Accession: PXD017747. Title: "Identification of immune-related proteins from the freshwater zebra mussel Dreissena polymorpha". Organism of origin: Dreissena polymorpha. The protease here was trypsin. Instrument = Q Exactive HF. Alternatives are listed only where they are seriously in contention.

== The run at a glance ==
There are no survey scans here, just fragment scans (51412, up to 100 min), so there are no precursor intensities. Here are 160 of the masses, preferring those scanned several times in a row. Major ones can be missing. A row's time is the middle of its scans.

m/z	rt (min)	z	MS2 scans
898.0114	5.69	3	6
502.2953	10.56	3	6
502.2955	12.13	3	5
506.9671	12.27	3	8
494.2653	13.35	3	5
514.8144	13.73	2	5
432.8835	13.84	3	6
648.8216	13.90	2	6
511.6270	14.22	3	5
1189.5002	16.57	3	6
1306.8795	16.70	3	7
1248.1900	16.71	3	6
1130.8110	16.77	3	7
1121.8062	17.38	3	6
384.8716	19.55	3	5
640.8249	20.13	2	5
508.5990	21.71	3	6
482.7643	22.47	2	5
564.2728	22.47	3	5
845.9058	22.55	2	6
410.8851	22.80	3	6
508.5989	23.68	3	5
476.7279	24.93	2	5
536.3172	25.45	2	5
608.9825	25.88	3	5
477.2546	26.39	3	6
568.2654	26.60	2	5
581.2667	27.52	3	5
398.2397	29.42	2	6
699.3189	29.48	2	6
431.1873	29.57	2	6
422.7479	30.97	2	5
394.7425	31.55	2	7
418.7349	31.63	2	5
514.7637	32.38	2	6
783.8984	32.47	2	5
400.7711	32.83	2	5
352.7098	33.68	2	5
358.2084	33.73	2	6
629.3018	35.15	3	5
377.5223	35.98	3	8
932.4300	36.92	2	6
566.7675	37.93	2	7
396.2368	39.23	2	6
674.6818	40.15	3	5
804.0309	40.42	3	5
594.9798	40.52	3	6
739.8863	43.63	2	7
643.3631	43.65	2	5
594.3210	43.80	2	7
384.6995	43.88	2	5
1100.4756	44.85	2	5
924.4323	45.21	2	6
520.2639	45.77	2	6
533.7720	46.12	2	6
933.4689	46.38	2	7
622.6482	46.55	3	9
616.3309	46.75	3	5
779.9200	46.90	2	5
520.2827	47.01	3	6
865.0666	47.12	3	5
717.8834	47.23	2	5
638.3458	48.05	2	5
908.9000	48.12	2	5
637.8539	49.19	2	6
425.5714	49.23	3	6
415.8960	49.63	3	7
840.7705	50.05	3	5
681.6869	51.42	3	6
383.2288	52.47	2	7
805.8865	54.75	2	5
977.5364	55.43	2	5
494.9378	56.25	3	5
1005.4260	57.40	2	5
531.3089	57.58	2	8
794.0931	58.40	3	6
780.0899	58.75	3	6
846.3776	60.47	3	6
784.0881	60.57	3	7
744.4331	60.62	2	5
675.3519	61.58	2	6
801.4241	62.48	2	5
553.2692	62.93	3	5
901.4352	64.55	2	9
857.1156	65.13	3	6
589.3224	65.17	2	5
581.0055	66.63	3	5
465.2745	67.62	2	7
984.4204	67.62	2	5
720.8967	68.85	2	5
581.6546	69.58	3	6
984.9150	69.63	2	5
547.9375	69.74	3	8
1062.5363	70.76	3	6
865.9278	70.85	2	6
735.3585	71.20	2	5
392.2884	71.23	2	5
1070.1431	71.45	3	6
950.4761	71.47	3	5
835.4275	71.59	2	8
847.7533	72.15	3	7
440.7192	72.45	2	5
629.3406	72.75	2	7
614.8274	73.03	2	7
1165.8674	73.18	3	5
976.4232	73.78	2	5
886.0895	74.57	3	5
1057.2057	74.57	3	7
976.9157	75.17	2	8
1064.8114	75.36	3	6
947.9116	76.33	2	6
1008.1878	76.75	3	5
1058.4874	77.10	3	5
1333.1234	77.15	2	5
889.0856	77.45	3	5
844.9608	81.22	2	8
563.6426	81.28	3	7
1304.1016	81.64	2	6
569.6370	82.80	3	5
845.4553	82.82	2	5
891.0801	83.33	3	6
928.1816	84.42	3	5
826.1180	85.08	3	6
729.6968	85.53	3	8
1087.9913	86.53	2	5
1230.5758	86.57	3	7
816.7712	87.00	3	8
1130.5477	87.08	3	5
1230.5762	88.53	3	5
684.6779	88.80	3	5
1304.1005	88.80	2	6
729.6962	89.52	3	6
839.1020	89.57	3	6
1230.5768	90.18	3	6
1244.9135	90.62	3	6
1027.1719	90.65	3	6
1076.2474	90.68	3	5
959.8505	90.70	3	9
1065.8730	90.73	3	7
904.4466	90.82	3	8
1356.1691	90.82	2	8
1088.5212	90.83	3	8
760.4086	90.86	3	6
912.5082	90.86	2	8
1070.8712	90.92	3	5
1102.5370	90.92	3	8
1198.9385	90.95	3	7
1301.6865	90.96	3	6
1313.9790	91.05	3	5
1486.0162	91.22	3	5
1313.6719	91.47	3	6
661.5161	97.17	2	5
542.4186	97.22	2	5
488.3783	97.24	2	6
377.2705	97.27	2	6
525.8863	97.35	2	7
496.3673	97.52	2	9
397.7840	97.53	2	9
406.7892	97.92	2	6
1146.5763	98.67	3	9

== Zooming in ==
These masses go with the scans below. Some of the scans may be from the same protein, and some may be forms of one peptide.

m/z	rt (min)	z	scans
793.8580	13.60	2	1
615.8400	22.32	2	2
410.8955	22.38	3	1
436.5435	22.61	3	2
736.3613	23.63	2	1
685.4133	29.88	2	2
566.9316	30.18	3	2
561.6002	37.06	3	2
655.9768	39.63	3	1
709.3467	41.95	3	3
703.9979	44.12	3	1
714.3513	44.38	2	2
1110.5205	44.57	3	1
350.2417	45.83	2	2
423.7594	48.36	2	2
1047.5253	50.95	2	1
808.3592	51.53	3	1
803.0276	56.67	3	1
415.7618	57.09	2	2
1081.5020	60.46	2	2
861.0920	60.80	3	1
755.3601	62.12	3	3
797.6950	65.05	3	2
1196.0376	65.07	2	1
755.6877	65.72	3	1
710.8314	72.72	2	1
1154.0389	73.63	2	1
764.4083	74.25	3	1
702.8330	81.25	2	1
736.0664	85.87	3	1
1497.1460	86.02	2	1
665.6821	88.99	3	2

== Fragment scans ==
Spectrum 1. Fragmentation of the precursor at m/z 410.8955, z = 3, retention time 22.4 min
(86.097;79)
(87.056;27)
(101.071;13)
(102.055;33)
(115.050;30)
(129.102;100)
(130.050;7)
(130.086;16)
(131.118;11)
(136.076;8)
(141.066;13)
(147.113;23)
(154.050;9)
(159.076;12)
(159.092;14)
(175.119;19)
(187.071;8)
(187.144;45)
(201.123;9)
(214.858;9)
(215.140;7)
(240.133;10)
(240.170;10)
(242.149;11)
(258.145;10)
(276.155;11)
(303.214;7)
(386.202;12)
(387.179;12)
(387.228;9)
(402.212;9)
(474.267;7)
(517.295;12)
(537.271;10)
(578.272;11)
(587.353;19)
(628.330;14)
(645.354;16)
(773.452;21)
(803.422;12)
Rank 1: GGETIKQLQEK
Chance of being right: 0.99
Explained peaks:
y1 147.113
y2 276.155
y4 517.295
y5 645.354
y6 773.452
y6++ 387.228
b2 115.050
y1-H2O 129.102
y1-NH3 130.086
y2-H2O 258.145
y3-H2O 386.202
y5-NH3 628.330
a2 87.056
immonium L/I 86.097
immonium Q 101.071
immonium E 102.055

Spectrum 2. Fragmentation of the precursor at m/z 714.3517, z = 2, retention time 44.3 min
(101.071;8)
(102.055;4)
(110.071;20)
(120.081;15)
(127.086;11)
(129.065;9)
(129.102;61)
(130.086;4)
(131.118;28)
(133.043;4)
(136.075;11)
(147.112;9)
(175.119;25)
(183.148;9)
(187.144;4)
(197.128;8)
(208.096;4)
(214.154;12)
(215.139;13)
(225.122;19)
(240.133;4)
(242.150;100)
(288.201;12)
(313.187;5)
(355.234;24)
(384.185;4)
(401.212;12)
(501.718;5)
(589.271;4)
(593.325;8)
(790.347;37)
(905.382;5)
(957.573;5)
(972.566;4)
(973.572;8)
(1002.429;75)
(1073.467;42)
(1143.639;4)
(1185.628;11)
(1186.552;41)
Rank 1: IQIAPDSNGMPER
Chance of being right: 0.99
Explained peaks:
y1 175.119
y3 401.212
y5 589.271
y7 790.347
y8 905.382
y9 1002.429
y9++ 501.718
y10 1073.467
y11 1186.552
b2 242.150
b3 355.234
y3-NH3 384.185
b2-NH3 225.122
a2 214.154
internal-QIA 313.187
immonium Q 101.071
immonium E 102.055

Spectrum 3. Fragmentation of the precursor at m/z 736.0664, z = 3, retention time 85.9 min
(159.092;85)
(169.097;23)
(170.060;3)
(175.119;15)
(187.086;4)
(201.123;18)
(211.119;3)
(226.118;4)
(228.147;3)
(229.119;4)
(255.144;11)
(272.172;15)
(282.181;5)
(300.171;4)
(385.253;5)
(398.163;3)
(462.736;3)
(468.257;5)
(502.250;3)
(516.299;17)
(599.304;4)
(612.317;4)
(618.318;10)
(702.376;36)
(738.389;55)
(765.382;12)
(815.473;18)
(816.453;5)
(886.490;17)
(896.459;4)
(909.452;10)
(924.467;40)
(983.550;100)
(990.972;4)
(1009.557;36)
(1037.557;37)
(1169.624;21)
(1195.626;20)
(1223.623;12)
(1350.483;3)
Rank 1: ARIPQGDWIWPAIWMLPR
Chance of being right: 0.99
Explained peaks:
y1 175.119
y2 272.172
y3 385.253
y4 516.299
y5 702.376
y6 815.473
y7 886.490
y8 983.550
y9 1169.624
b2 228.147
b7 738.389
b8 924.467
b8++ 462.736
b9 1037.557
b10 1223.623
b10++ 612.317
y2-NH3 255.144
b2-NH3 211.119
a9 1009.557
internal-PA 169.097
internal-PQ 226.118
internal-PAI 282.181
internal-WI 300.171
internal-IWPA 468.257
internal-AIWM 502.250
internal-PAIWM 599.304
immonium W 159.092

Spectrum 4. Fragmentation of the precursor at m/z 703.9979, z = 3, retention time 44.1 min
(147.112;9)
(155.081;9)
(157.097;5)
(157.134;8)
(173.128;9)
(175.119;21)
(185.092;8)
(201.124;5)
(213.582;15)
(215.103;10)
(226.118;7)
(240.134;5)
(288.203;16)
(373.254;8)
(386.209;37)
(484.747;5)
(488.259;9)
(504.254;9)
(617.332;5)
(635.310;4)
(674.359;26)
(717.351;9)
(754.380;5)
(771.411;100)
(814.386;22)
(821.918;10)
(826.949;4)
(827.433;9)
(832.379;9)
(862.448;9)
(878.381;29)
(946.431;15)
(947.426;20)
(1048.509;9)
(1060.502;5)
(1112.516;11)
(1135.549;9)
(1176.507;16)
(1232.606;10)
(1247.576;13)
Rank 1: RSPFM[+15.9949]QDPSGGYPGLNQSR
Chance of being right: 0.99
Explained peaks:
y1 175.119
y4 504.254
y5 617.332
y6 674.359
y7 771.411
y7++ 386.209
y10 1048.509
y11 1135.549
y12 1232.606
b4 488.259
b7 878.381
b11 1176.507
y7-NH3 754.380
b7-CH4SO 814.386
b11-CH4SO 1112.516
internal-PG 155.081
internal-SP-CO 157.097
internal-SP 185.092

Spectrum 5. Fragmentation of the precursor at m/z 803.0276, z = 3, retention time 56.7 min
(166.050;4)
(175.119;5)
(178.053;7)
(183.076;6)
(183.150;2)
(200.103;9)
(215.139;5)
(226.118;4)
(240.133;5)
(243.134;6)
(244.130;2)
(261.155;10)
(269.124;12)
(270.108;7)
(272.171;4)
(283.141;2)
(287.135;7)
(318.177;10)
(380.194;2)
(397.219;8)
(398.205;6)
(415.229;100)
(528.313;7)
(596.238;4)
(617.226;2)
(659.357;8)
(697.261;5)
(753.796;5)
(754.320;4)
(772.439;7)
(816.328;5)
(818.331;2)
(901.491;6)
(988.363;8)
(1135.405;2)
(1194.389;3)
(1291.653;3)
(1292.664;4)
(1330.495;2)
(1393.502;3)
Rank 1: AQGSDHGYGDM[+15.9949]SGNLEIMIPGNK
Chance of being right: 0.98
Explained peaks:
y2 261.155
y3 318.177
y4 415.229
y5 528.313
y6 659.357
y7 772.439
y8 901.491
b2 200.103
b6 596.238
b8 816.328
b10 988.363
b11 1135.405
b14 1393.502
b14++ 697.261
b15++ 753.796
b16++ 818.331
y2-NH3 244.130
y4-H2O 397.219
y4-NH3 398.205
b2-NH3 183.076
internal-LE-CO 215.139
internal-LE 243.134
internal-PGN 269.124

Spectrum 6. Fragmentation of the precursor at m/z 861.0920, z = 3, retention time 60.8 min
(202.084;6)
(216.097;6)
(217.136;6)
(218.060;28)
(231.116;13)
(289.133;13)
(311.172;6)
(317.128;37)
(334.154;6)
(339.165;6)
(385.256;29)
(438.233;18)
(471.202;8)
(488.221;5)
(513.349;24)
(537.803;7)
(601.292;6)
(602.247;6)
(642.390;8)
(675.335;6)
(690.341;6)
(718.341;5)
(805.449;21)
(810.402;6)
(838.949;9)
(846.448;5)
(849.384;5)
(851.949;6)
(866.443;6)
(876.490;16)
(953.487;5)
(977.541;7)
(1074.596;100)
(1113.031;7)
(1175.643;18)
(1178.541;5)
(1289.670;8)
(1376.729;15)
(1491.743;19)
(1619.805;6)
Rank 1: C[+57.0215]GVK[+43.0058]MVMIQDSNTPTAYEKPLR
Chance of being right: 0.90
Explained peaks:
y3 385.256
y4 513.349
y5 642.390
y6 805.449
y7 876.490
y8 977.541
y9 1074.596
y9++ 537.803
y10 1175.643
y11 1289.670
y12 1376.729
y13 1491.743
y14 1619.805
y14++ 810.402
b2 218.060
b3 317.128
b4 488.221
b6 718.341
b7 849.384
b4-NH3 471.202
b5-NH3 602.247
a3 289.133
a6 690.341
internal-SN 202.084
internal-NT 216.097
internal-MV 231.116

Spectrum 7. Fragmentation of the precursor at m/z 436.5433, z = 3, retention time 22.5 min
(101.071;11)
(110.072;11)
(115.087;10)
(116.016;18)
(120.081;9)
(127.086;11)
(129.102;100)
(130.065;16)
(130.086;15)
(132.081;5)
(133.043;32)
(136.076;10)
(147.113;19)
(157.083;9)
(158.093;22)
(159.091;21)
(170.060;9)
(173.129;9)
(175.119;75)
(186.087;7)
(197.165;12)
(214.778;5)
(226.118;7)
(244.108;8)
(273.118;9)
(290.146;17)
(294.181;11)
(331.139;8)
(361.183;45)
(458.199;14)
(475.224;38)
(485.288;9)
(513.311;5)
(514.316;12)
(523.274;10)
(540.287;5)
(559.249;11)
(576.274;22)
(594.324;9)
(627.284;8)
Rank 1: KIWGSC[+57.0215]TNADR
Chance of being right: 0.99
Explained peaks:
y1 175.119
y2 290.146
y3 361.183
y4 475.224
y5 576.274
b4 485.288
y1-NH3 158.093
y2-NH3 273.118
y4-NH3 458.199
y5-NH3 559.249
internal-NA 186.087
internal-WG 244.108
internal-WGS 331.139
immonium C(cam) 133.043
immonium W 159.091

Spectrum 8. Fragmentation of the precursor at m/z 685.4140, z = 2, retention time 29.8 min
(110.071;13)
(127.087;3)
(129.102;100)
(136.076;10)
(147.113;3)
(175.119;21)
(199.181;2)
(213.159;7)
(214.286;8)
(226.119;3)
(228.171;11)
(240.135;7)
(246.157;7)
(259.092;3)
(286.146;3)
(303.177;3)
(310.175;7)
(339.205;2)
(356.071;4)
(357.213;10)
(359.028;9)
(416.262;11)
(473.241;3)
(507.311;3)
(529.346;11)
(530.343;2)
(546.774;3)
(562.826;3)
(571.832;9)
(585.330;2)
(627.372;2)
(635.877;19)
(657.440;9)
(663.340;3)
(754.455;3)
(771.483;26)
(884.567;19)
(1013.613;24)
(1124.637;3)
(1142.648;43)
Rank 1: VKEEINKIIQR
Chance of being right: 0.99
Explained peaks:
y1 175.119
y2 303.177
y3 416.262
y4 529.346
y5 657.440
y6 771.483
y7 884.567
y8 1013.613
y8++ 507.311
y9 1142.648
y9++ 571.832
y10++ 635.877
b2 228.171
b3 357.213
y6-NH3 754.455
y9-H2O 1124.637
y9-H2O++ 562.826
b3-H2O 339.205
internal-EE 259.092

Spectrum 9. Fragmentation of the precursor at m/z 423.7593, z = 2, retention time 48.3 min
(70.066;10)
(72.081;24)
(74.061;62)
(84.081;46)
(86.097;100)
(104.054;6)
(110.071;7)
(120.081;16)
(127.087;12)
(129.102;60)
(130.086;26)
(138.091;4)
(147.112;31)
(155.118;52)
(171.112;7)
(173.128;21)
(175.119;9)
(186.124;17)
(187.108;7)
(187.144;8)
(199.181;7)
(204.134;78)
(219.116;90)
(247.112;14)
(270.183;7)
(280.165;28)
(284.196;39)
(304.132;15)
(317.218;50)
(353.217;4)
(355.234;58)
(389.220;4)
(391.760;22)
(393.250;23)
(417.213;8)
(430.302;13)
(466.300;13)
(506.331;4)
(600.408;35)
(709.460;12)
Rank 1: M[+15.9949]VGLIIGK
Chance of being right: 0.99
Explained peaks:
y1 147.112
y2 204.134
y3 317.218
y4 430.302
y6 600.408
b2 247.112
b3 304.132
b4 417.213
y1-H2O 129.102
y1-NH3 130.086
y2-H2O 186.124
y2-NH3 187.108
b4-CH4SO 353.217
b5-CH4SO 466.300
a2 219.116
a4 389.220
p-CH4SO++ 391.760
internal-GL 171.112
internal-VGL 270.183
internal-GLI 284.196
immonium V 72.081
immonium K-NH3 84.081
immonium L/I 86.097
immonium M 104.054

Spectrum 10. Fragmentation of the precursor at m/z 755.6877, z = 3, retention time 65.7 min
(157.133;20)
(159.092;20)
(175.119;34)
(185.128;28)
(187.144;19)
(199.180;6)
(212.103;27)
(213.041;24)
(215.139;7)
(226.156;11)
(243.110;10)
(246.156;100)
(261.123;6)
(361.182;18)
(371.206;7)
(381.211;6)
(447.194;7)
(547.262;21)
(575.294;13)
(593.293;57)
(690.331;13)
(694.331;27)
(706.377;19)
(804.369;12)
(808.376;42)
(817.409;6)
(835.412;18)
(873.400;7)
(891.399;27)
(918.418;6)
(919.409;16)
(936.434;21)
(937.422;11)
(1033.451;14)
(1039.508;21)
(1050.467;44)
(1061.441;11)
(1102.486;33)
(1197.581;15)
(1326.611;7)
Rank 1: KPYWN[+0.9840]NSPNINQNFWDAR
Chance of being right: 0.80
Alternatives: KPYWNN[+0.9840]SPNINQNFWDAR, 0.15
Positional isomers that this scan does not fully resolve.
Explained peaks under the best match:
y1 175.119
y2 246.156
y3 361.182
y4 547.262
y5 694.331
y6 808.376
y7 936.434
y8 1050.467
b2 226.156
b4 575.294
b5 690.331
b6 804.369
b7 891.399
b9 1102.486
y7-H2O 918.418
y7-NH3 919.409
y8-NH3 1033.451
b3-H2O 371.206
b7-H2O 873.400
b10-H2O 1197.581
internal-PN 212.103
internal-NQ 243.110
internal-PY 261.123
immonium W 159.092

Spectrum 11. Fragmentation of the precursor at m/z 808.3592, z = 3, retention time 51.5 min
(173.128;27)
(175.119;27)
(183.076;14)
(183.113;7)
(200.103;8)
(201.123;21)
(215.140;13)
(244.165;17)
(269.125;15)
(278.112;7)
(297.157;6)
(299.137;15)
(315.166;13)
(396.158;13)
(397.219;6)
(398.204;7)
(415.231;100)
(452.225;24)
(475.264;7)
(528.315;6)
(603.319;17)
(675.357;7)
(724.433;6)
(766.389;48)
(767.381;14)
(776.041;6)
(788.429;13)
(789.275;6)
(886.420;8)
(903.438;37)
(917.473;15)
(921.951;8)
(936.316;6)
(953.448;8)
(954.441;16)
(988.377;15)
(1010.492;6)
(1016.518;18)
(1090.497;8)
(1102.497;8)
Relative to scan 5, the neutral mass is about 15.99 Da heavier. The peaks in common include that scan's b2, b10, y4 and y5. Shifted by that mass: that scan's y7 to 788.429, y8 to 917.473.
Rank 1: AQGSDHGYGDM[+15.9949]SGNLEIM[+15.9949]IPGNK
Chance of being right: 0.90
Explained peaks:
y4 415.231
y5 528.315
y7 788.429
y8 917.473
b2 200.103
b10 988.377
y4-H2O 397.219
y4-NH3 398.204
y7-CH4SO 724.433
b2-NH3 183.076
internal-PGN 269.125
internal-GYG 278.112

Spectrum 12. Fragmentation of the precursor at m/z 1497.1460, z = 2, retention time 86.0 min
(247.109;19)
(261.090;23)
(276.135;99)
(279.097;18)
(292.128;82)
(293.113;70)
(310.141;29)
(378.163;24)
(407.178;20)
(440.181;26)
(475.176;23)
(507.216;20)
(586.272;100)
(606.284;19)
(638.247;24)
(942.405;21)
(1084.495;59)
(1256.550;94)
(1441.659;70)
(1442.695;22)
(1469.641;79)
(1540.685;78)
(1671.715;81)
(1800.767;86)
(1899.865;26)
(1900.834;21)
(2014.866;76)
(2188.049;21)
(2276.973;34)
Rank 1: NEWRPSWQGDNVAMEVDYVEMFQY
Chance of being right: 0.90
Explained peaks:
y2 310.141
b4 586.272
b8 1084.495
b10 1256.550
b12 1469.641
b13 1540.685
b14 1671.715
b15 1800.767
b16 1899.865
b17 2014.866
b19 2276.973
y2-H2O 292.128
y2-NH3 293.113
y3-NH3 440.181
a12 1441.659
internal-ME 261.090
internal-FQ 276.135
internal-DY 279.097
internal-VDY 378.163

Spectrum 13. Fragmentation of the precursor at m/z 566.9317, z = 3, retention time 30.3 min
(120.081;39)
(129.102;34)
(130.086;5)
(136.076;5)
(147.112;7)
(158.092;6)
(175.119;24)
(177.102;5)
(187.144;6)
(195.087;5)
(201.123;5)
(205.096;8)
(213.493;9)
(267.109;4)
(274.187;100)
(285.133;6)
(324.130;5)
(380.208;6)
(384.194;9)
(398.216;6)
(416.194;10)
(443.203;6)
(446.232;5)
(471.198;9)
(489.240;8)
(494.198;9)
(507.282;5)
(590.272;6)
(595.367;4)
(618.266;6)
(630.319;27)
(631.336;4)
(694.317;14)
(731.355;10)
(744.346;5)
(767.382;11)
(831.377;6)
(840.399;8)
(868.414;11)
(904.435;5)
Rank 1: FGEHFLHHGTM[+15.9949]DVR
Chance of being right: 0.99
Explained peaks:
y1 175.119
y2 274.187
y6 694.317
y7 831.377
y7++ 416.194
b2 205.096
b4 471.198
b5 618.266
b6 731.355
b7 868.414
y1-NH3 158.092
y6-CH4SO 630.319
y7-CH4SO 767.382
y7-CH4SO++ 384.194
y8-CH4SO 904.435
a2 177.102
a4 443.203
a5 590.272
internal-HG 195.087
internal-EH 267.109
internal-HF 285.133
internal-GEH 324.130
internal-HFL 398.216
immonium F 120.081

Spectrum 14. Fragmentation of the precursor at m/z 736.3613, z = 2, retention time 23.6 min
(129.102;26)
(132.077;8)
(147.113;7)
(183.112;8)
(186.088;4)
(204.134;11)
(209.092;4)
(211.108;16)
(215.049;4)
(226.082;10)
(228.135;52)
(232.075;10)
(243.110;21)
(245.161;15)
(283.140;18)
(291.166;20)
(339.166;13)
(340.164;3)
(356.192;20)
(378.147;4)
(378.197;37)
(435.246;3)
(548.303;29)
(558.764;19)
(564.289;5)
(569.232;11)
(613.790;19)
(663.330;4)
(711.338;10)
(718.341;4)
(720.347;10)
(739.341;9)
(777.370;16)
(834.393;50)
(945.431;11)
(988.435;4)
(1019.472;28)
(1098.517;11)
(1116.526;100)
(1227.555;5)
Rank 1: INQPGQGGGDGISSGK
Chance of being right: 0.99
Explained peaks:
y1 147.113
y2 204.134
y3 291.166
y4 378.197
y6 548.303
y7 663.330
y8 720.347
y9 777.370
y10 834.393
y12 1019.472
y13 1116.526
y13++ 558.764
b2 228.135
b3 356.192
y1-H2O 129.102
y11-NH3 945.431
y13-H2O 1098.517
y14-NH3 1227.555
y14-H2O++ 613.790
b2-NH3 211.108
b3-NH3 339.166
internal-GQ 186.088
internal-NQ 243.110
internal-QPG 283.140

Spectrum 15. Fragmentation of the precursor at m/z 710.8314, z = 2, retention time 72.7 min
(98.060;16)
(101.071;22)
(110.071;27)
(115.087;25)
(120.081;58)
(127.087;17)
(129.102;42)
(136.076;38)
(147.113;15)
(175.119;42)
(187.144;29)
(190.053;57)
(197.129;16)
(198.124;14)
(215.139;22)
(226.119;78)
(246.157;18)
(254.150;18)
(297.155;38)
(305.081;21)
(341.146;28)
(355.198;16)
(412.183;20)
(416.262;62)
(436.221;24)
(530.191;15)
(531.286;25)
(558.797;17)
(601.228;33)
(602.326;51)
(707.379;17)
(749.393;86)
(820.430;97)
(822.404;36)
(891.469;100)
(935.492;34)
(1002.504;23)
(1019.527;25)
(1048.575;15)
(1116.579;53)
Rank 1: [+42.0106]-M[+15.9949]DPQAAFADAVAR
Chance of being right: 0.99
Explained peaks:
y1 175.119
y2 246.157
y4 416.262
y5 531.286
y6 602.326
y7 749.393
y8 820.430
y9 891.469
y10 1019.527
y11 1116.579
y11++ 558.797
b1 190.053
b2 305.081
b4 530.191
b5 601.228
y10-NH3 1002.504
internal-PQ-CO 198.124
internal-PQ 226.119
internal-PQA 297.155
internal-DPQ 341.146
internal-DPQA 412.183
immonium Q 101.071
immonium F 120.081
Likely also present: GTLTLIDTGIGMTK (2+, m/z 710.89): y1 147.113, y4 436.221, y7 707.379, y8 822.404, y9 935.492, y10 1048.575

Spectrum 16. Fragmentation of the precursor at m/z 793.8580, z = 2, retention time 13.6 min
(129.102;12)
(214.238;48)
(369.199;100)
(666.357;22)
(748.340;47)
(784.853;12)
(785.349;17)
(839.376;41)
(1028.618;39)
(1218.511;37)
Rank 1: GNSFARDPSGNDHGR
Chance of being right: 0.60
Alternatives: anything else, 0.40
Explained peaks:
y3 369.199
y8 839.376
b7 748.340
b12 1218.511
p-H2O++ 784.853
p-NH3++ 785.349

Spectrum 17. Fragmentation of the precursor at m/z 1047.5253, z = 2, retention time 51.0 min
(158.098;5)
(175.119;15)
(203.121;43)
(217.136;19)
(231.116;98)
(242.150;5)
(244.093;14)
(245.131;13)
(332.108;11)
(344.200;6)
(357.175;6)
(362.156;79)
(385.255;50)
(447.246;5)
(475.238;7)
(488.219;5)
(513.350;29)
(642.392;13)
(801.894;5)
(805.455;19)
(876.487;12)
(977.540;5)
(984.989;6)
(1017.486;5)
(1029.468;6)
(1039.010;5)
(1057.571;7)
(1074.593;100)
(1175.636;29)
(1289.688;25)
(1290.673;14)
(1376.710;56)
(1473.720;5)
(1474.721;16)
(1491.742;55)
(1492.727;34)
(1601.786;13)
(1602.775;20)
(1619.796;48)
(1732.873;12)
Against scan 6, the neutral mass is about 487.22 Da lighter. Recurring here: scan 6's y7, y8, y9, y10, y11, y12, y13 and y14. Shifted by that mass: that scan's b6 to 231.116 (b2 here), b7 to 362.156 (b3 here).
Rank 1: MVMIQDSNTPTAYEKPLR
Chance of being right: 0.99
Explained peaks:
y1 175.119
y3 385.255
y4 513.350
y5 642.392
y6 805.455
y7 876.487
y8 977.540
y9 1074.593
y10 1175.636
y11 1289.688
y12 1376.710
y13 1491.742
y14 1619.796
y15 1732.873
b2 231.116
b3 362.156
b4 475.238
y9-NH3 1057.571
y13-H2O 1473.720
y13-NH3 1474.721
y14-H2O 1601.786
y14-NH3 1602.775
y14-NH3++ 801.894
a2 203.121
a4 447.246
p-NH3++ 1039.010
internal-MI-CO 217.136
internal-IQ 242.150
internal-QD 244.093
internal-MI 245.131
internal-VMI 344.200
internal-IQD 357.175
internal-MIQD 488.219

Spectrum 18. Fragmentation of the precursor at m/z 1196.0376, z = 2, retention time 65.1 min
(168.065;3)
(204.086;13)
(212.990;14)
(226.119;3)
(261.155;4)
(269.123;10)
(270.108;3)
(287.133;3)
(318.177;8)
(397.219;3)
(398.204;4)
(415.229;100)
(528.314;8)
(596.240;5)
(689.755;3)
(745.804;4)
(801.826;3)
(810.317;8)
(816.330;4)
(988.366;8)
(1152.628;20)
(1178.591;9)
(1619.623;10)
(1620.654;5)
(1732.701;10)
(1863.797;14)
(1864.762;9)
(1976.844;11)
Relative to scan 5, the neutral mass is about 16.00 Da lighter. The peaks in common include that scan's b6, b8, b10, y2, y3, y4 and y5. Moved by the same mass, divided by the ion's charge: scan 5's b15++ to 745.804, b16++ to 810.317.
Rank 1: AQGSDHGYGDMSGNLEIMIPGNK
Chance of being right: 0.90
Explained peaks:
y2 261.155
y3 318.177
y4 415.229
y5 528.314
b6 596.240
b8 816.330
b10 988.366
b15++ 745.804
b16 1619.623
b16++ 810.317
b17 1732.701
b18 1863.797
b19 1976.844
y4-H2O 397.219
y4-NH3 398.204
internal-PGN 269.123

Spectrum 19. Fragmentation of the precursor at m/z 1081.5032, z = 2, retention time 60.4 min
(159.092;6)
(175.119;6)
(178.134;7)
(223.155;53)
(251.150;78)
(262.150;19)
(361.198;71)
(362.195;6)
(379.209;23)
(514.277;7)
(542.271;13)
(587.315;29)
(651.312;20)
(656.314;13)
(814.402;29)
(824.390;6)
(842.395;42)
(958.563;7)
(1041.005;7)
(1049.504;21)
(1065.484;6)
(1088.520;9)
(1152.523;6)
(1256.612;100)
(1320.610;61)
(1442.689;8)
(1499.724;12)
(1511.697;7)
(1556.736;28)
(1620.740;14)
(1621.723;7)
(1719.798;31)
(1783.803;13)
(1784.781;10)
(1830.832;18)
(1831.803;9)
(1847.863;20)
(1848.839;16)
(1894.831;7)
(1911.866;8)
Rank 1: HLQYGGWPASGEIDIM[+15.9949]ESR
Chance of being right: 0.99
Explained peaks:
y1 175.119
y2 262.150
y5 651.312
y9 1065.484
y10 1152.523
y12 1320.610
y15 1620.740
y16 1783.803
y17 1911.866
b2 251.150
b3 379.209
b4 542.271
b6 656.314
b7 842.395
b14 1511.697
y5-CH4SO 587.315
y10-CH4SO 1088.520
y12-CH4SO 1256.612
y13-CH4SO 1442.689
y15-CH4SO 1556.736
y16-CH4SO 1719.798
y17-CH4SO 1847.863
y17-NH3 1894.831
b3-H2O 361.198
b7-H2O 824.390
a2 223.155
a4 514.277
a7 814.402
p-CH4SO++ 1049.504
immonium W 159.092

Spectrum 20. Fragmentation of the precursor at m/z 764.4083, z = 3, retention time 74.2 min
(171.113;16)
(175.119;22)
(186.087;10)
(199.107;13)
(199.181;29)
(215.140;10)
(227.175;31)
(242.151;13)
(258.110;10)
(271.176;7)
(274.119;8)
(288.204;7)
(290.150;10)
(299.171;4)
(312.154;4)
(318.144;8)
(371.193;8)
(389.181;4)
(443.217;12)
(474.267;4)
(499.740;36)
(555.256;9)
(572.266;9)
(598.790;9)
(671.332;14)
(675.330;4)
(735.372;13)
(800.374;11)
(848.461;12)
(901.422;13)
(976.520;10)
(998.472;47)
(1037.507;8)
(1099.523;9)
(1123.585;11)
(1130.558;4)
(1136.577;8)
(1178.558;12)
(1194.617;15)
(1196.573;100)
Rank 1: LLLQESIGGAIPTPTEVEHMR
Chance of being right: 0.99
Explained peaks:
y1 175.119
y3 443.217
y4 572.266
y5 671.332
y6 800.374
y7 901.422
y8 998.472
y8++ 499.740
y9 1099.523
y10 1196.573
y10++ 598.790
b2 227.175
y10-H2O 1178.558
a2 199.181
internal-IG 171.113
internal-GGA 186.087
internal-PT 199.107
internal-LQ 242.151
internal-QE 258.110
internal-IGGA 299.171
internal-LQE 371.193

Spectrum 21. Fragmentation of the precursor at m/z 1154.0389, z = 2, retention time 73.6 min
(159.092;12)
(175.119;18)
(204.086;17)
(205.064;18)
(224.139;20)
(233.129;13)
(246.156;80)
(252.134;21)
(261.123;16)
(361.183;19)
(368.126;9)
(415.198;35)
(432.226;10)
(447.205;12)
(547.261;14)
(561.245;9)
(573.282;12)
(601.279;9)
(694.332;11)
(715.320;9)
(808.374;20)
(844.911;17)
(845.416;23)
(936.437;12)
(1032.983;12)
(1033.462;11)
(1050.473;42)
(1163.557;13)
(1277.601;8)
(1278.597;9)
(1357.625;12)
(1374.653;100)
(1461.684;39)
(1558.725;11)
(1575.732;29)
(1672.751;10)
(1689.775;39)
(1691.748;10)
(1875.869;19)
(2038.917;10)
Rank 1: K[+43.0058]PYWNNSPNINQNFWDAR
Chance of being right: 0.55
Alternatives: [+43.0058]-KPYWNNSPNINQNFWDAR, 0.30
Positional isomers that this scan does not fully resolve.
Explained peaks under the best match:
y1 175.119
y2 246.156
y3 361.183
y4 547.261
y5 694.332
y6 808.374
y7 936.437
y8 1050.473
y9 1163.557
y10 1277.601
y11 1374.653
y12 1461.684
y13 1575.732
y14 1689.775
y15 1875.869
y16 2038.917
b3 432.226
y9-H2O++ 573.282
y11-NH3 1357.625
y14-NH3 1672.751
b2-NH3 252.134
b3-NH3 415.198
b4-NH3 601.279
b5-NH3 715.320
internal-PY-CO 233.129
internal-PY 261.123
internal-PYW 447.205
internal-PYWN 561.245
immonium W 159.092
y10 iso1 1278.597

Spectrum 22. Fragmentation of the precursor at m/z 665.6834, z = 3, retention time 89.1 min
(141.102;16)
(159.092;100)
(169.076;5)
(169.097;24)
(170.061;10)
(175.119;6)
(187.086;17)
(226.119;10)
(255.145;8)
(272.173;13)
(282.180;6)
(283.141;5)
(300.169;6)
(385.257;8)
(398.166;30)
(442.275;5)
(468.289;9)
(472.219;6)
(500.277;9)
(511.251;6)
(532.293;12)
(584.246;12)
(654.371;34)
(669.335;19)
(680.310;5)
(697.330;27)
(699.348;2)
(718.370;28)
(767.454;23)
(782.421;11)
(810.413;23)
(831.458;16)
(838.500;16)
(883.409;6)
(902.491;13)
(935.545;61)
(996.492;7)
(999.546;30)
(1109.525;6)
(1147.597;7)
Relative to scan 3, the neutral mass is about 211.15 Da lighter. The peaks in common include that scan's y1, y2 and y3.
Rank 1: IPQGDWIWPAIWM[+15.9949]LPR
Chance of being right: 0.99
Explained peaks:
y1 175.119
y2 272.173
y3 385.257
y4 532.293
y5 718.370
y6 831.458
y7 902.491
y8 999.546
y8++ 500.277
b5 511.251
b6 697.330
b7 810.413
b8 996.492
y2-NH3 255.145
y5-CH4SO 654.371
y6-CH4SO 767.454
y7-CH4SO 838.500
y8-CH4SO 935.545
b6-NH3 680.310
a6 669.335
a7 782.421
internal-PA-CO 141.102
internal-PA 169.097
internal-PQ 226.119
internal-PAI 282.180
internal-PQG 283.141
internal-WI 300.169
internal-PQGD 398.166
internal-GDWI 472.219
internal-PQGDW 584.246
immonium W 159.092

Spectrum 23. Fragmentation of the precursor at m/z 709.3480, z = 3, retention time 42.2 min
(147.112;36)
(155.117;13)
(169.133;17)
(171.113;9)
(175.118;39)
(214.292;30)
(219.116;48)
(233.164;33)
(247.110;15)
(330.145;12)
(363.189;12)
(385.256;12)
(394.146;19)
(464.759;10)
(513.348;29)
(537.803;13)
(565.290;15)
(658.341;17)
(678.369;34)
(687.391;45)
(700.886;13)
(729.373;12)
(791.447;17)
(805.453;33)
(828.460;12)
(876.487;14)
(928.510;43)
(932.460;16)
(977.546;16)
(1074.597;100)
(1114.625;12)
Relative to scan 17, the neutral mass is about 31.99 Da heavier. The peaks in common include that scan's y1, y3, y4, y6, y7, y8 and y9. Moved by the same mass: that scan's b3 to 394.146.
Rank 1: M[+15.9949]VM[+15.9949]IQDSNTPTAYEKPLR
Chance of being right: 0.99
Explained peaks:
y1 175.118
y3 385.256
y4 513.348
y6 805.453
y7 876.487
y8 977.546
y9 1074.597
y9++ 537.803
b2 247.110
b3 394.146
b3-CH4SO 330.145
a2 219.116

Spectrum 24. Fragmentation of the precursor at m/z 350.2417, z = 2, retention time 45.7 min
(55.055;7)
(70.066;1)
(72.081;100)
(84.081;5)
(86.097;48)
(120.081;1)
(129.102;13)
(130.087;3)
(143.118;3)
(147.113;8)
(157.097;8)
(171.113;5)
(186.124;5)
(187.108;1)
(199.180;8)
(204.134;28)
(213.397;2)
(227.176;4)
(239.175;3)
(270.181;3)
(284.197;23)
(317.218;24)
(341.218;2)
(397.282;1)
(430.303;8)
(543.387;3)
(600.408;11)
Compared with scan 9, this peptide measures about 147.04 Da lighter. The peaks in common include that scan's y1, y2, y3, y4 and y6. Moved by the same mass: scan 9's b3 to 157.097 (b2 here), b4 to 270.181 (b3 here).
Rank 1: VGLIIGK
Chance of being right: 0.99
Explained peaks:
y1 147.113
y2 204.134
y3 317.218
y4 430.303
y5 543.387
y6 600.408
b2 157.097
b3 270.181
y1-NH3 130.087
y2-H2O 186.124
y2-NH3 187.108
a2 129.102
internal-GL-CO 143.118
internal-GL 171.113
internal-LI-CO 199.180
internal-LI 227.176
internal-GLI 284.197
internal-GLII 397.282
immonium V 72.081
immonium K-NH3 84.081
immonium L/I 86.097

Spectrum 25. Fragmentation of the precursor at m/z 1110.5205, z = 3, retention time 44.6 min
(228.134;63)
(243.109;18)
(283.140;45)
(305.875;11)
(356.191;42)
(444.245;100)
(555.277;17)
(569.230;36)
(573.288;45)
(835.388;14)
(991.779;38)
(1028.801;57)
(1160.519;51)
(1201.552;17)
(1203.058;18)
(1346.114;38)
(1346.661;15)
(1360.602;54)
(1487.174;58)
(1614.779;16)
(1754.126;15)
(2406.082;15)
Rank 1: INQPGQGGGDGISSGKRPFDAEPNNFDEPEAK with an M+1 precursor
Chance of being right: 0.90
Explained peaks:
y4 444.245
y5 573.288
y7 835.388
y10 1160.519
y12 1360.602
y22++ 1203.058
y26++ 1346.114
y29++ 1487.174
b2 228.134
b3 356.191
y5-H2O 555.277
internal-NQ 243.109
internal-QPG 283.140

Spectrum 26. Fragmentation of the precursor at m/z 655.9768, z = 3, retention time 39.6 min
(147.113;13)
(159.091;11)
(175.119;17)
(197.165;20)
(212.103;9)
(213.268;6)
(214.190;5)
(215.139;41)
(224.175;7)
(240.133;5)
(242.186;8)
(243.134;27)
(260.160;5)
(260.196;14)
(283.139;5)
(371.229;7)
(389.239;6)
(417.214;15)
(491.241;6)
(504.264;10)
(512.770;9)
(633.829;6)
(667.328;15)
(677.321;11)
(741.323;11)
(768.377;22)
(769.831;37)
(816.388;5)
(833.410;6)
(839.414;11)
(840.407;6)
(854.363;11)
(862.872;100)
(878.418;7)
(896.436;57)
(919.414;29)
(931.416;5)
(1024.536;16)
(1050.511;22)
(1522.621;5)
Rank 1: KIWGSC[+57.0215]TNADRWGC[+57.0215]VR
Chance of being right: 0.99
Explained peaks:
y1 175.119
y4 491.241
y5 677.321
y6++ 417.214
y12++ 741.323
y13++ 769.831
y14++ 862.872
y15++ 919.414
b2 242.186
y6-NH3 816.388
y7-NH3 931.416
y14-NH3++ 854.363
b2-H2O 224.175
a2 214.190
immonium W 159.091

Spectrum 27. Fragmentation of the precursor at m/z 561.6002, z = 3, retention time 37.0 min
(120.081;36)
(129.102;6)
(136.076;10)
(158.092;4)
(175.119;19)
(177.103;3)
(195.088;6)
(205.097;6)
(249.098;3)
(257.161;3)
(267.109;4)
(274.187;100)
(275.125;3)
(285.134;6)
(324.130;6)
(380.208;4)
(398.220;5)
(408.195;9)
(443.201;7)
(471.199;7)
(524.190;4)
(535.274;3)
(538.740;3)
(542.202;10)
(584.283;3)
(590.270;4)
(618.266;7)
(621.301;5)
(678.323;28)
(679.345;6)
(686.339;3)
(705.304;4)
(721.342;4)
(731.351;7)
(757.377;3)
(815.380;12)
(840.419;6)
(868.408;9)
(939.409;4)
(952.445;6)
Against scan 13, this peptide measures about 15.99 Da lighter. Recurring here: scan 13's b2, b4, b5, b6, b7, y1 and y2. Moved by the same mass, divided by the ion's charge: scan 13's y6 to 678.323, y7 to 815.380, y7++ to 408.195.
Rank 1: FGEHFLHHGTMDVR
Chance of being right: 0.99
Explained peaks:
y1 175.119
y2 274.187
y5 621.301
y6 678.323
y7 815.380
y7++ 408.195
y8 952.445
b2 205.097
b4 471.199
b5 618.266
b6 731.351
b7 868.408
b12++ 705.304
y1-NH3 158.092
y2-NH3 257.161
a2 177.103
a4 443.201
a5 590.270
a7 840.419
internal-HG 195.088
internal-EH-H2O 249.098
internal-EH 267.109
internal-HH 275.125
internal-HF 285.134
internal-GEH 324.130
internal-HFL 398.220
internal-HFLH 535.274
immonium F 120.081

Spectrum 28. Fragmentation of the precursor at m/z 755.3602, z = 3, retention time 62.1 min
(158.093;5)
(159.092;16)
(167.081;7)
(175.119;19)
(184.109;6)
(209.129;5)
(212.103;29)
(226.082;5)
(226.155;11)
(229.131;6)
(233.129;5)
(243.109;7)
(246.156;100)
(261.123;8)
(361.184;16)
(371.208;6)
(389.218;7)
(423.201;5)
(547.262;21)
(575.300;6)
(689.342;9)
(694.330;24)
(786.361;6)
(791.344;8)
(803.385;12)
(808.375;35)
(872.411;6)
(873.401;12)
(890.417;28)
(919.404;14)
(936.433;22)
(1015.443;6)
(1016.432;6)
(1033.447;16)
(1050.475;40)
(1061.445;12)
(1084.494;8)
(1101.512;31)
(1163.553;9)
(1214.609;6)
Rank 1: KPYWNNSPNINQNFWDAR
Chance of being right: 0.99
Explained peaks:
y1 175.119
y2 246.156
y3 361.184
y4 547.262
y5 694.330
y6 808.375
y7 936.433
y8 1050.475
y9 1163.553
b2 226.155
b3 389.218
b4 575.300
b5 689.342
b6 803.385
b7 890.417
b9 1101.512
y1-NH3 158.093
y2-NH3 229.131
y6-NH3 791.344
y7-NH3 919.404
y8-NH3 1033.447
b2-NH3 209.129
b3-H2O 371.208
b6-NH3 786.361
b7-H2O 872.411
b9-NH3 1084.494
internal-PN-CO 184.109
internal-PN 212.103
internal-PY-CO 233.129
internal-NQ 243.109
internal-PY 261.123
immonium W 159.092

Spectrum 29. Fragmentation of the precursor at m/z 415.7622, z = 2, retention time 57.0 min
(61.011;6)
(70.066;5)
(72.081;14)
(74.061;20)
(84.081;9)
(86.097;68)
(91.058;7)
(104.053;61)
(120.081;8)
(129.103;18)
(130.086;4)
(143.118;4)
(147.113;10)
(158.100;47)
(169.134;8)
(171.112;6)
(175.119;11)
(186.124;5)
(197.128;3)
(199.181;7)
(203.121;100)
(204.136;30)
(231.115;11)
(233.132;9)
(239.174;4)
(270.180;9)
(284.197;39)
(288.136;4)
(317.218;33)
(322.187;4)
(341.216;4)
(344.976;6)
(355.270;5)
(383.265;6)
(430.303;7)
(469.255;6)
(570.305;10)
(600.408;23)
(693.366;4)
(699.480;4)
Relative to scan 9, this peptide measures about 15.99 Da lighter. Recurring here: scan 9's y1, y2, y3, y4 and y6. Shifted by that mass: scan 9's b2 to 231.115, b3 to 288.136.
Rank 1: MVGLIIGK
Chance of being right: 0.99
Explained peaks:
y1 147.113
y2 204.136
y3 317.218
y4 430.303
y6 600.408
y7 699.480
b2 231.115
b3 288.136
y1-H2O 129.103
y1-NH3 130.086
y2-H2O 186.124
a2 203.121
internal-GL-CO 143.118
internal-GL 171.112
internal-VGL 270.180
internal-GLI 284.197
internal-VGLI 383.265
immonium V 72.081
immonium K-NH3 84.081
immonium L/I 86.097
immonium M 104.053

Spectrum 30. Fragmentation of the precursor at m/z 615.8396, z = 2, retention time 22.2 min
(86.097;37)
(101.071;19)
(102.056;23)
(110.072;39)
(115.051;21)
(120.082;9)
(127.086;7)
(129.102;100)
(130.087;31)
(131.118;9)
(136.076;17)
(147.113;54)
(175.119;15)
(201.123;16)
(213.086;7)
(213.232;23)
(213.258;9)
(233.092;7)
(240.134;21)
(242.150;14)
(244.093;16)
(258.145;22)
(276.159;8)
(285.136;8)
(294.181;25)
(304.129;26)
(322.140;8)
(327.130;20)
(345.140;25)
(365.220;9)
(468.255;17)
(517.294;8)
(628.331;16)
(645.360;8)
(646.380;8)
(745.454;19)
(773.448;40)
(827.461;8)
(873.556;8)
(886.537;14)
The same neutral mass as scan 1, in a different charge state and at about the same time. The peaks in common include scan 1's b2, y1, y2, y4, y5 and y6.
Rank 1: GGETIKQLQEK
Chance of being right: 0.99
Explained peaks:
y1 147.113
y2 276.159
y4 517.294
y5 645.360
y6 773.448
y7 886.537
b2 115.051
b3 244.093
b4 345.140
b8 827.461
y1-H2O 129.102
y1-NH3 130.087
y2-H2O 258.145
y5-NH3 628.331
b4-H2O 327.130
internal-QL 242.150
immonium L/I 86.097
immonium Q 101.071
immonium E 102.056

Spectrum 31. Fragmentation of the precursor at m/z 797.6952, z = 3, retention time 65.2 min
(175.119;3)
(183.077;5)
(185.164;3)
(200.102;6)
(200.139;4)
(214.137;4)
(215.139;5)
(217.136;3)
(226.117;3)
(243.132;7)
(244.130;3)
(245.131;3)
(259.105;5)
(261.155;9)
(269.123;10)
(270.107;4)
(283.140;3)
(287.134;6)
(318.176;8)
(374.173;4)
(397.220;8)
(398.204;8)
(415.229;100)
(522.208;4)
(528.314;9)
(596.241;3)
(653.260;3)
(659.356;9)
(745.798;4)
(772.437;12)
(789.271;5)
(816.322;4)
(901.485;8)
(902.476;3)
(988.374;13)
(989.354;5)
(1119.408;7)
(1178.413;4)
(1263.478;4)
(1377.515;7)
Same neutral mass as scan 18, in a different charge state and at about the same time. Shared peaks include that scan's b6, b8, b10, b15++, y2, y3, y4 and y5.
Rank 1: AQGSDHGYGDMSGNLEIMIPGNK
Chance of being right: 0.95
Explained peaks:
y2 261.155
y3 318.176
y4 415.229
y5 528.314
y6 659.356
y7 772.437
y8 901.485
b2 200.102
b6 596.241
b7 653.260
b8 816.322
b10 988.374
b11 1119.408
b13 1263.478
b14 1377.515
b15++ 745.798
y2-NH3 244.130
y4-H2O 397.220
y4-NH3 398.204
b2-NH3 183.077
internal-LE-CO 215.139
internal-IM-CO 217.136
internal-LE 243.132
internal-IM 245.131
internal-SGN 259.105
internal-PGN 269.123
internal-EIM 374.173

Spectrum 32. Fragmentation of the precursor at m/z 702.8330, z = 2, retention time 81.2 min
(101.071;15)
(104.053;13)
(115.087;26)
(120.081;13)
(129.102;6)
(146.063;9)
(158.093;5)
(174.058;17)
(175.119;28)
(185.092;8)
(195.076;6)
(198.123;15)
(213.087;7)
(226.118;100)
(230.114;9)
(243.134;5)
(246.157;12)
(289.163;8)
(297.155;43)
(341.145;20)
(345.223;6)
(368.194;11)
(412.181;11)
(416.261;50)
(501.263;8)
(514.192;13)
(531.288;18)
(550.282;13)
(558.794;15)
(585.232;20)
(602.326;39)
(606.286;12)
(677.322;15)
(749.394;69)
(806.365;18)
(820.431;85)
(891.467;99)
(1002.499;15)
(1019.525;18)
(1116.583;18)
Relative to scan 15, the neutral mass is about 16.00 Da lighter. Shared peaks include scan 15's y5, y6, y7, y8, y9, y10, y11 and y11++. Moved by the same mass: scan 15's b1 to 174.058, b4 to 514.192, b5 to 585.232.
Rank 1: [+42.0106]-MDPQAAFADAVAR
Chance of being right: 0.99
Explained peaks:
y1 175.119
y2 246.157
y3 345.223
y4 416.261
y5 531.288
y6 602.326
y7 749.394
y8 820.431
y9 891.467
y10 1019.525
y11 1116.583
y11++ 558.794
b1 174.058
b4 514.192
b5 585.232
y1-NH3 158.093
y10-NH3 1002.499
y10-H2O++ 501.263
y11-NH3++ 550.282
a1 146.063
internal-DP-CO 185.092
internal-PQ-CO 198.123
internal-DP 213.087
internal-PQ 226.118
internal-PQA 297.155
internal-DPQ 341.145
internal-PQAA 368.194
internal-DPQA 412.181
immonium Q 101.071
immonium M 104.053
immonium F 120.081

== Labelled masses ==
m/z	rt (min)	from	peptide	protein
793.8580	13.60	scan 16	GNSFARDPSGNDHGR (uncertain)	GH16 domain-containing protein (A0A9D4DRI8), if the peptide is right
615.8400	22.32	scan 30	GGETIKQLQEK	K Homology domain-containing protein (A0A9D4FE32)
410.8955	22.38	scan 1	GGETIKQLQEK	K Homology domain-containing protein (A0A9D4FE32)
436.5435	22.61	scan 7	KIWGSC[+57.0215]TNADR	GH16 domain-containing protein (A0A9D4DRI8)
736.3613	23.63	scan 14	INQPGQGGGDGISSGK	K Homology domain-containing protein (A0A9D4FE32)
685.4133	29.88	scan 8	VKEEINKIIQR	K Homology domain-containing protein (A0A9D4FE32)
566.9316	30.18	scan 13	FGEHFLHHGTM[+15.9949]DVR	GH16 domain-containing protein (A0A9D4DRI8)
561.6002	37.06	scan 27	FGEHFLHHGTMDVR	GH16 domain-containing protein (A0A9D4DRI8)
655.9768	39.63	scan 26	KIWGSC[+57.0215]TNADRWGC[+57.0215]VR	GH16 domain-containing protein (A0A9D4DRI8)
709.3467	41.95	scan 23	M[+15.9949]VM[+15.9949]IQDSNTPTAYEKPLR	K Homology domain-containing protein (A0A9D4FE32)
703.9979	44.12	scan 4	RSPFM[+15.9949]QDPSGGYPGLNQSR	K Homology domain-containing protein (A0A9D4FE32)
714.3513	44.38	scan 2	IQIAPDSNGMPER	K Homology domain-containing protein (A0A9D4FE32)
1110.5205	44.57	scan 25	INQPGQGGGDGISSGKRPFDAEPNNFDEPEAK with an M+1 precursor	K Homology domain-containing protein (A0A9D4FE32)
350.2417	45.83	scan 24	VGLIIGK	K Homology domain-containing protein (A0A9D4FE32)
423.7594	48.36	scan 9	M[+15.9949]VGLIIGK	K Homology domain-containing protein (A0A9D4FE32)
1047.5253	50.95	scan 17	MVMIQDSNTPTAYEKPLR	K Homology domain-containing protein (A0A9D4FE32)
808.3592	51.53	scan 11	AQGSDHGYGDM[+15.9949]SGNLEIM[+15.9949]IPGNK	K Homology domain-containing protein (A0A9D4FE32)
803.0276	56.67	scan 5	AQGSDHGYGDM[+15.9949]SGNLEIMIPGNK	K Homology domain-containing protein (A0A9D4FE32)
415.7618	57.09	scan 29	MVGLIIGK	K Homology domain-containing protein (A0A9D4FE32)
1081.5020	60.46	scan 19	HLQYGGWPASGEIDIM[+15.9949]ESR	GH16 domain-containing protein (A0A9D4DRI8)
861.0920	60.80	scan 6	C[+57.0215]GVK[+43.0058]MVMIQDSNTPTAYEKPLR	K Homology domain-containing protein (A0A9D4FE32)
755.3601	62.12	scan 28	KPYWNNSPNINQNFWDAR	GH16 domain-containing protein (A0A9D4DRI8)
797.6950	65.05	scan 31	AQGSDHGYGDMSGNLEIMIPGNK	K Homology domain-containing protein (A0A9D4FE32)
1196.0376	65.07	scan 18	AQGSDHGYGDMSGNLEIMIPGNK	K Homology domain-containing protein (A0A9D4FE32)
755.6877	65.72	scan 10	KPYWN[+0.9840]NSPNINQNFWDAR (site uncertain)	GH16 domain-containing protein (A0A9D4DRI8)
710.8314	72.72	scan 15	[+42.0106]-M[+15.9949]DPQAAFADAVAR	K Homology domain-containing protein (A0A9D4FE32)
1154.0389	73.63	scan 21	K[+43.0058]PYWNNSPNINQNFWDAR (site uncertain)	GH16 domain-containing protein (A0A9D4DRI8)
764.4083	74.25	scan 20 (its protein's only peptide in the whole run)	LLLQESIGGAIPTPTEVEHMR	cAMP-regulated phosphoprotein 19 (A0A9D4KBT2) (rests on one peptide)
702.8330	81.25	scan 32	[+42.0106]-MDPQAAFADAVAR	K Homology domain-containing protein (A0A9D4FE32)
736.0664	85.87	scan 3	ARIPQGDWIWPAIWMLPR	GH16 domain-containing protein (A0A9D4DRI8)
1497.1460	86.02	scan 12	NEWRPSWQGDNVAMEVDYVEMFQY	GH16 domain-containing protein (A0A9D4DRI8)
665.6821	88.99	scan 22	IPQGDWIWPAIWM[+15.9949]LPR	GH16 domain-containing protein (A0A9D4DRI8)

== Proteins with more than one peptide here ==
- Scans 1, 2, 4, 5, 6, 8, 9, 11, 14, 15, 17, 18, 23, 24, 25, 29, 30, 31 and 32: 12 peptides of K Homology domain-containing protein (DPMN_150610, A0A9D4FE32). These scans cover residues 1-13, 21-71, 123-130, 146-158, 172-205 and 213-245 of its 669 residues.
- Scans 3, 7, 10, 12, 13, 19, 21, 22, 26, 27 and 28: 8 peptides of GH16 domain-containing protein (DPMN_188878, A0A9D4DRI8). These scans cover residues 207-236, 266-302 and 432-473 of its 473 residues. Scan 16 may belong here too.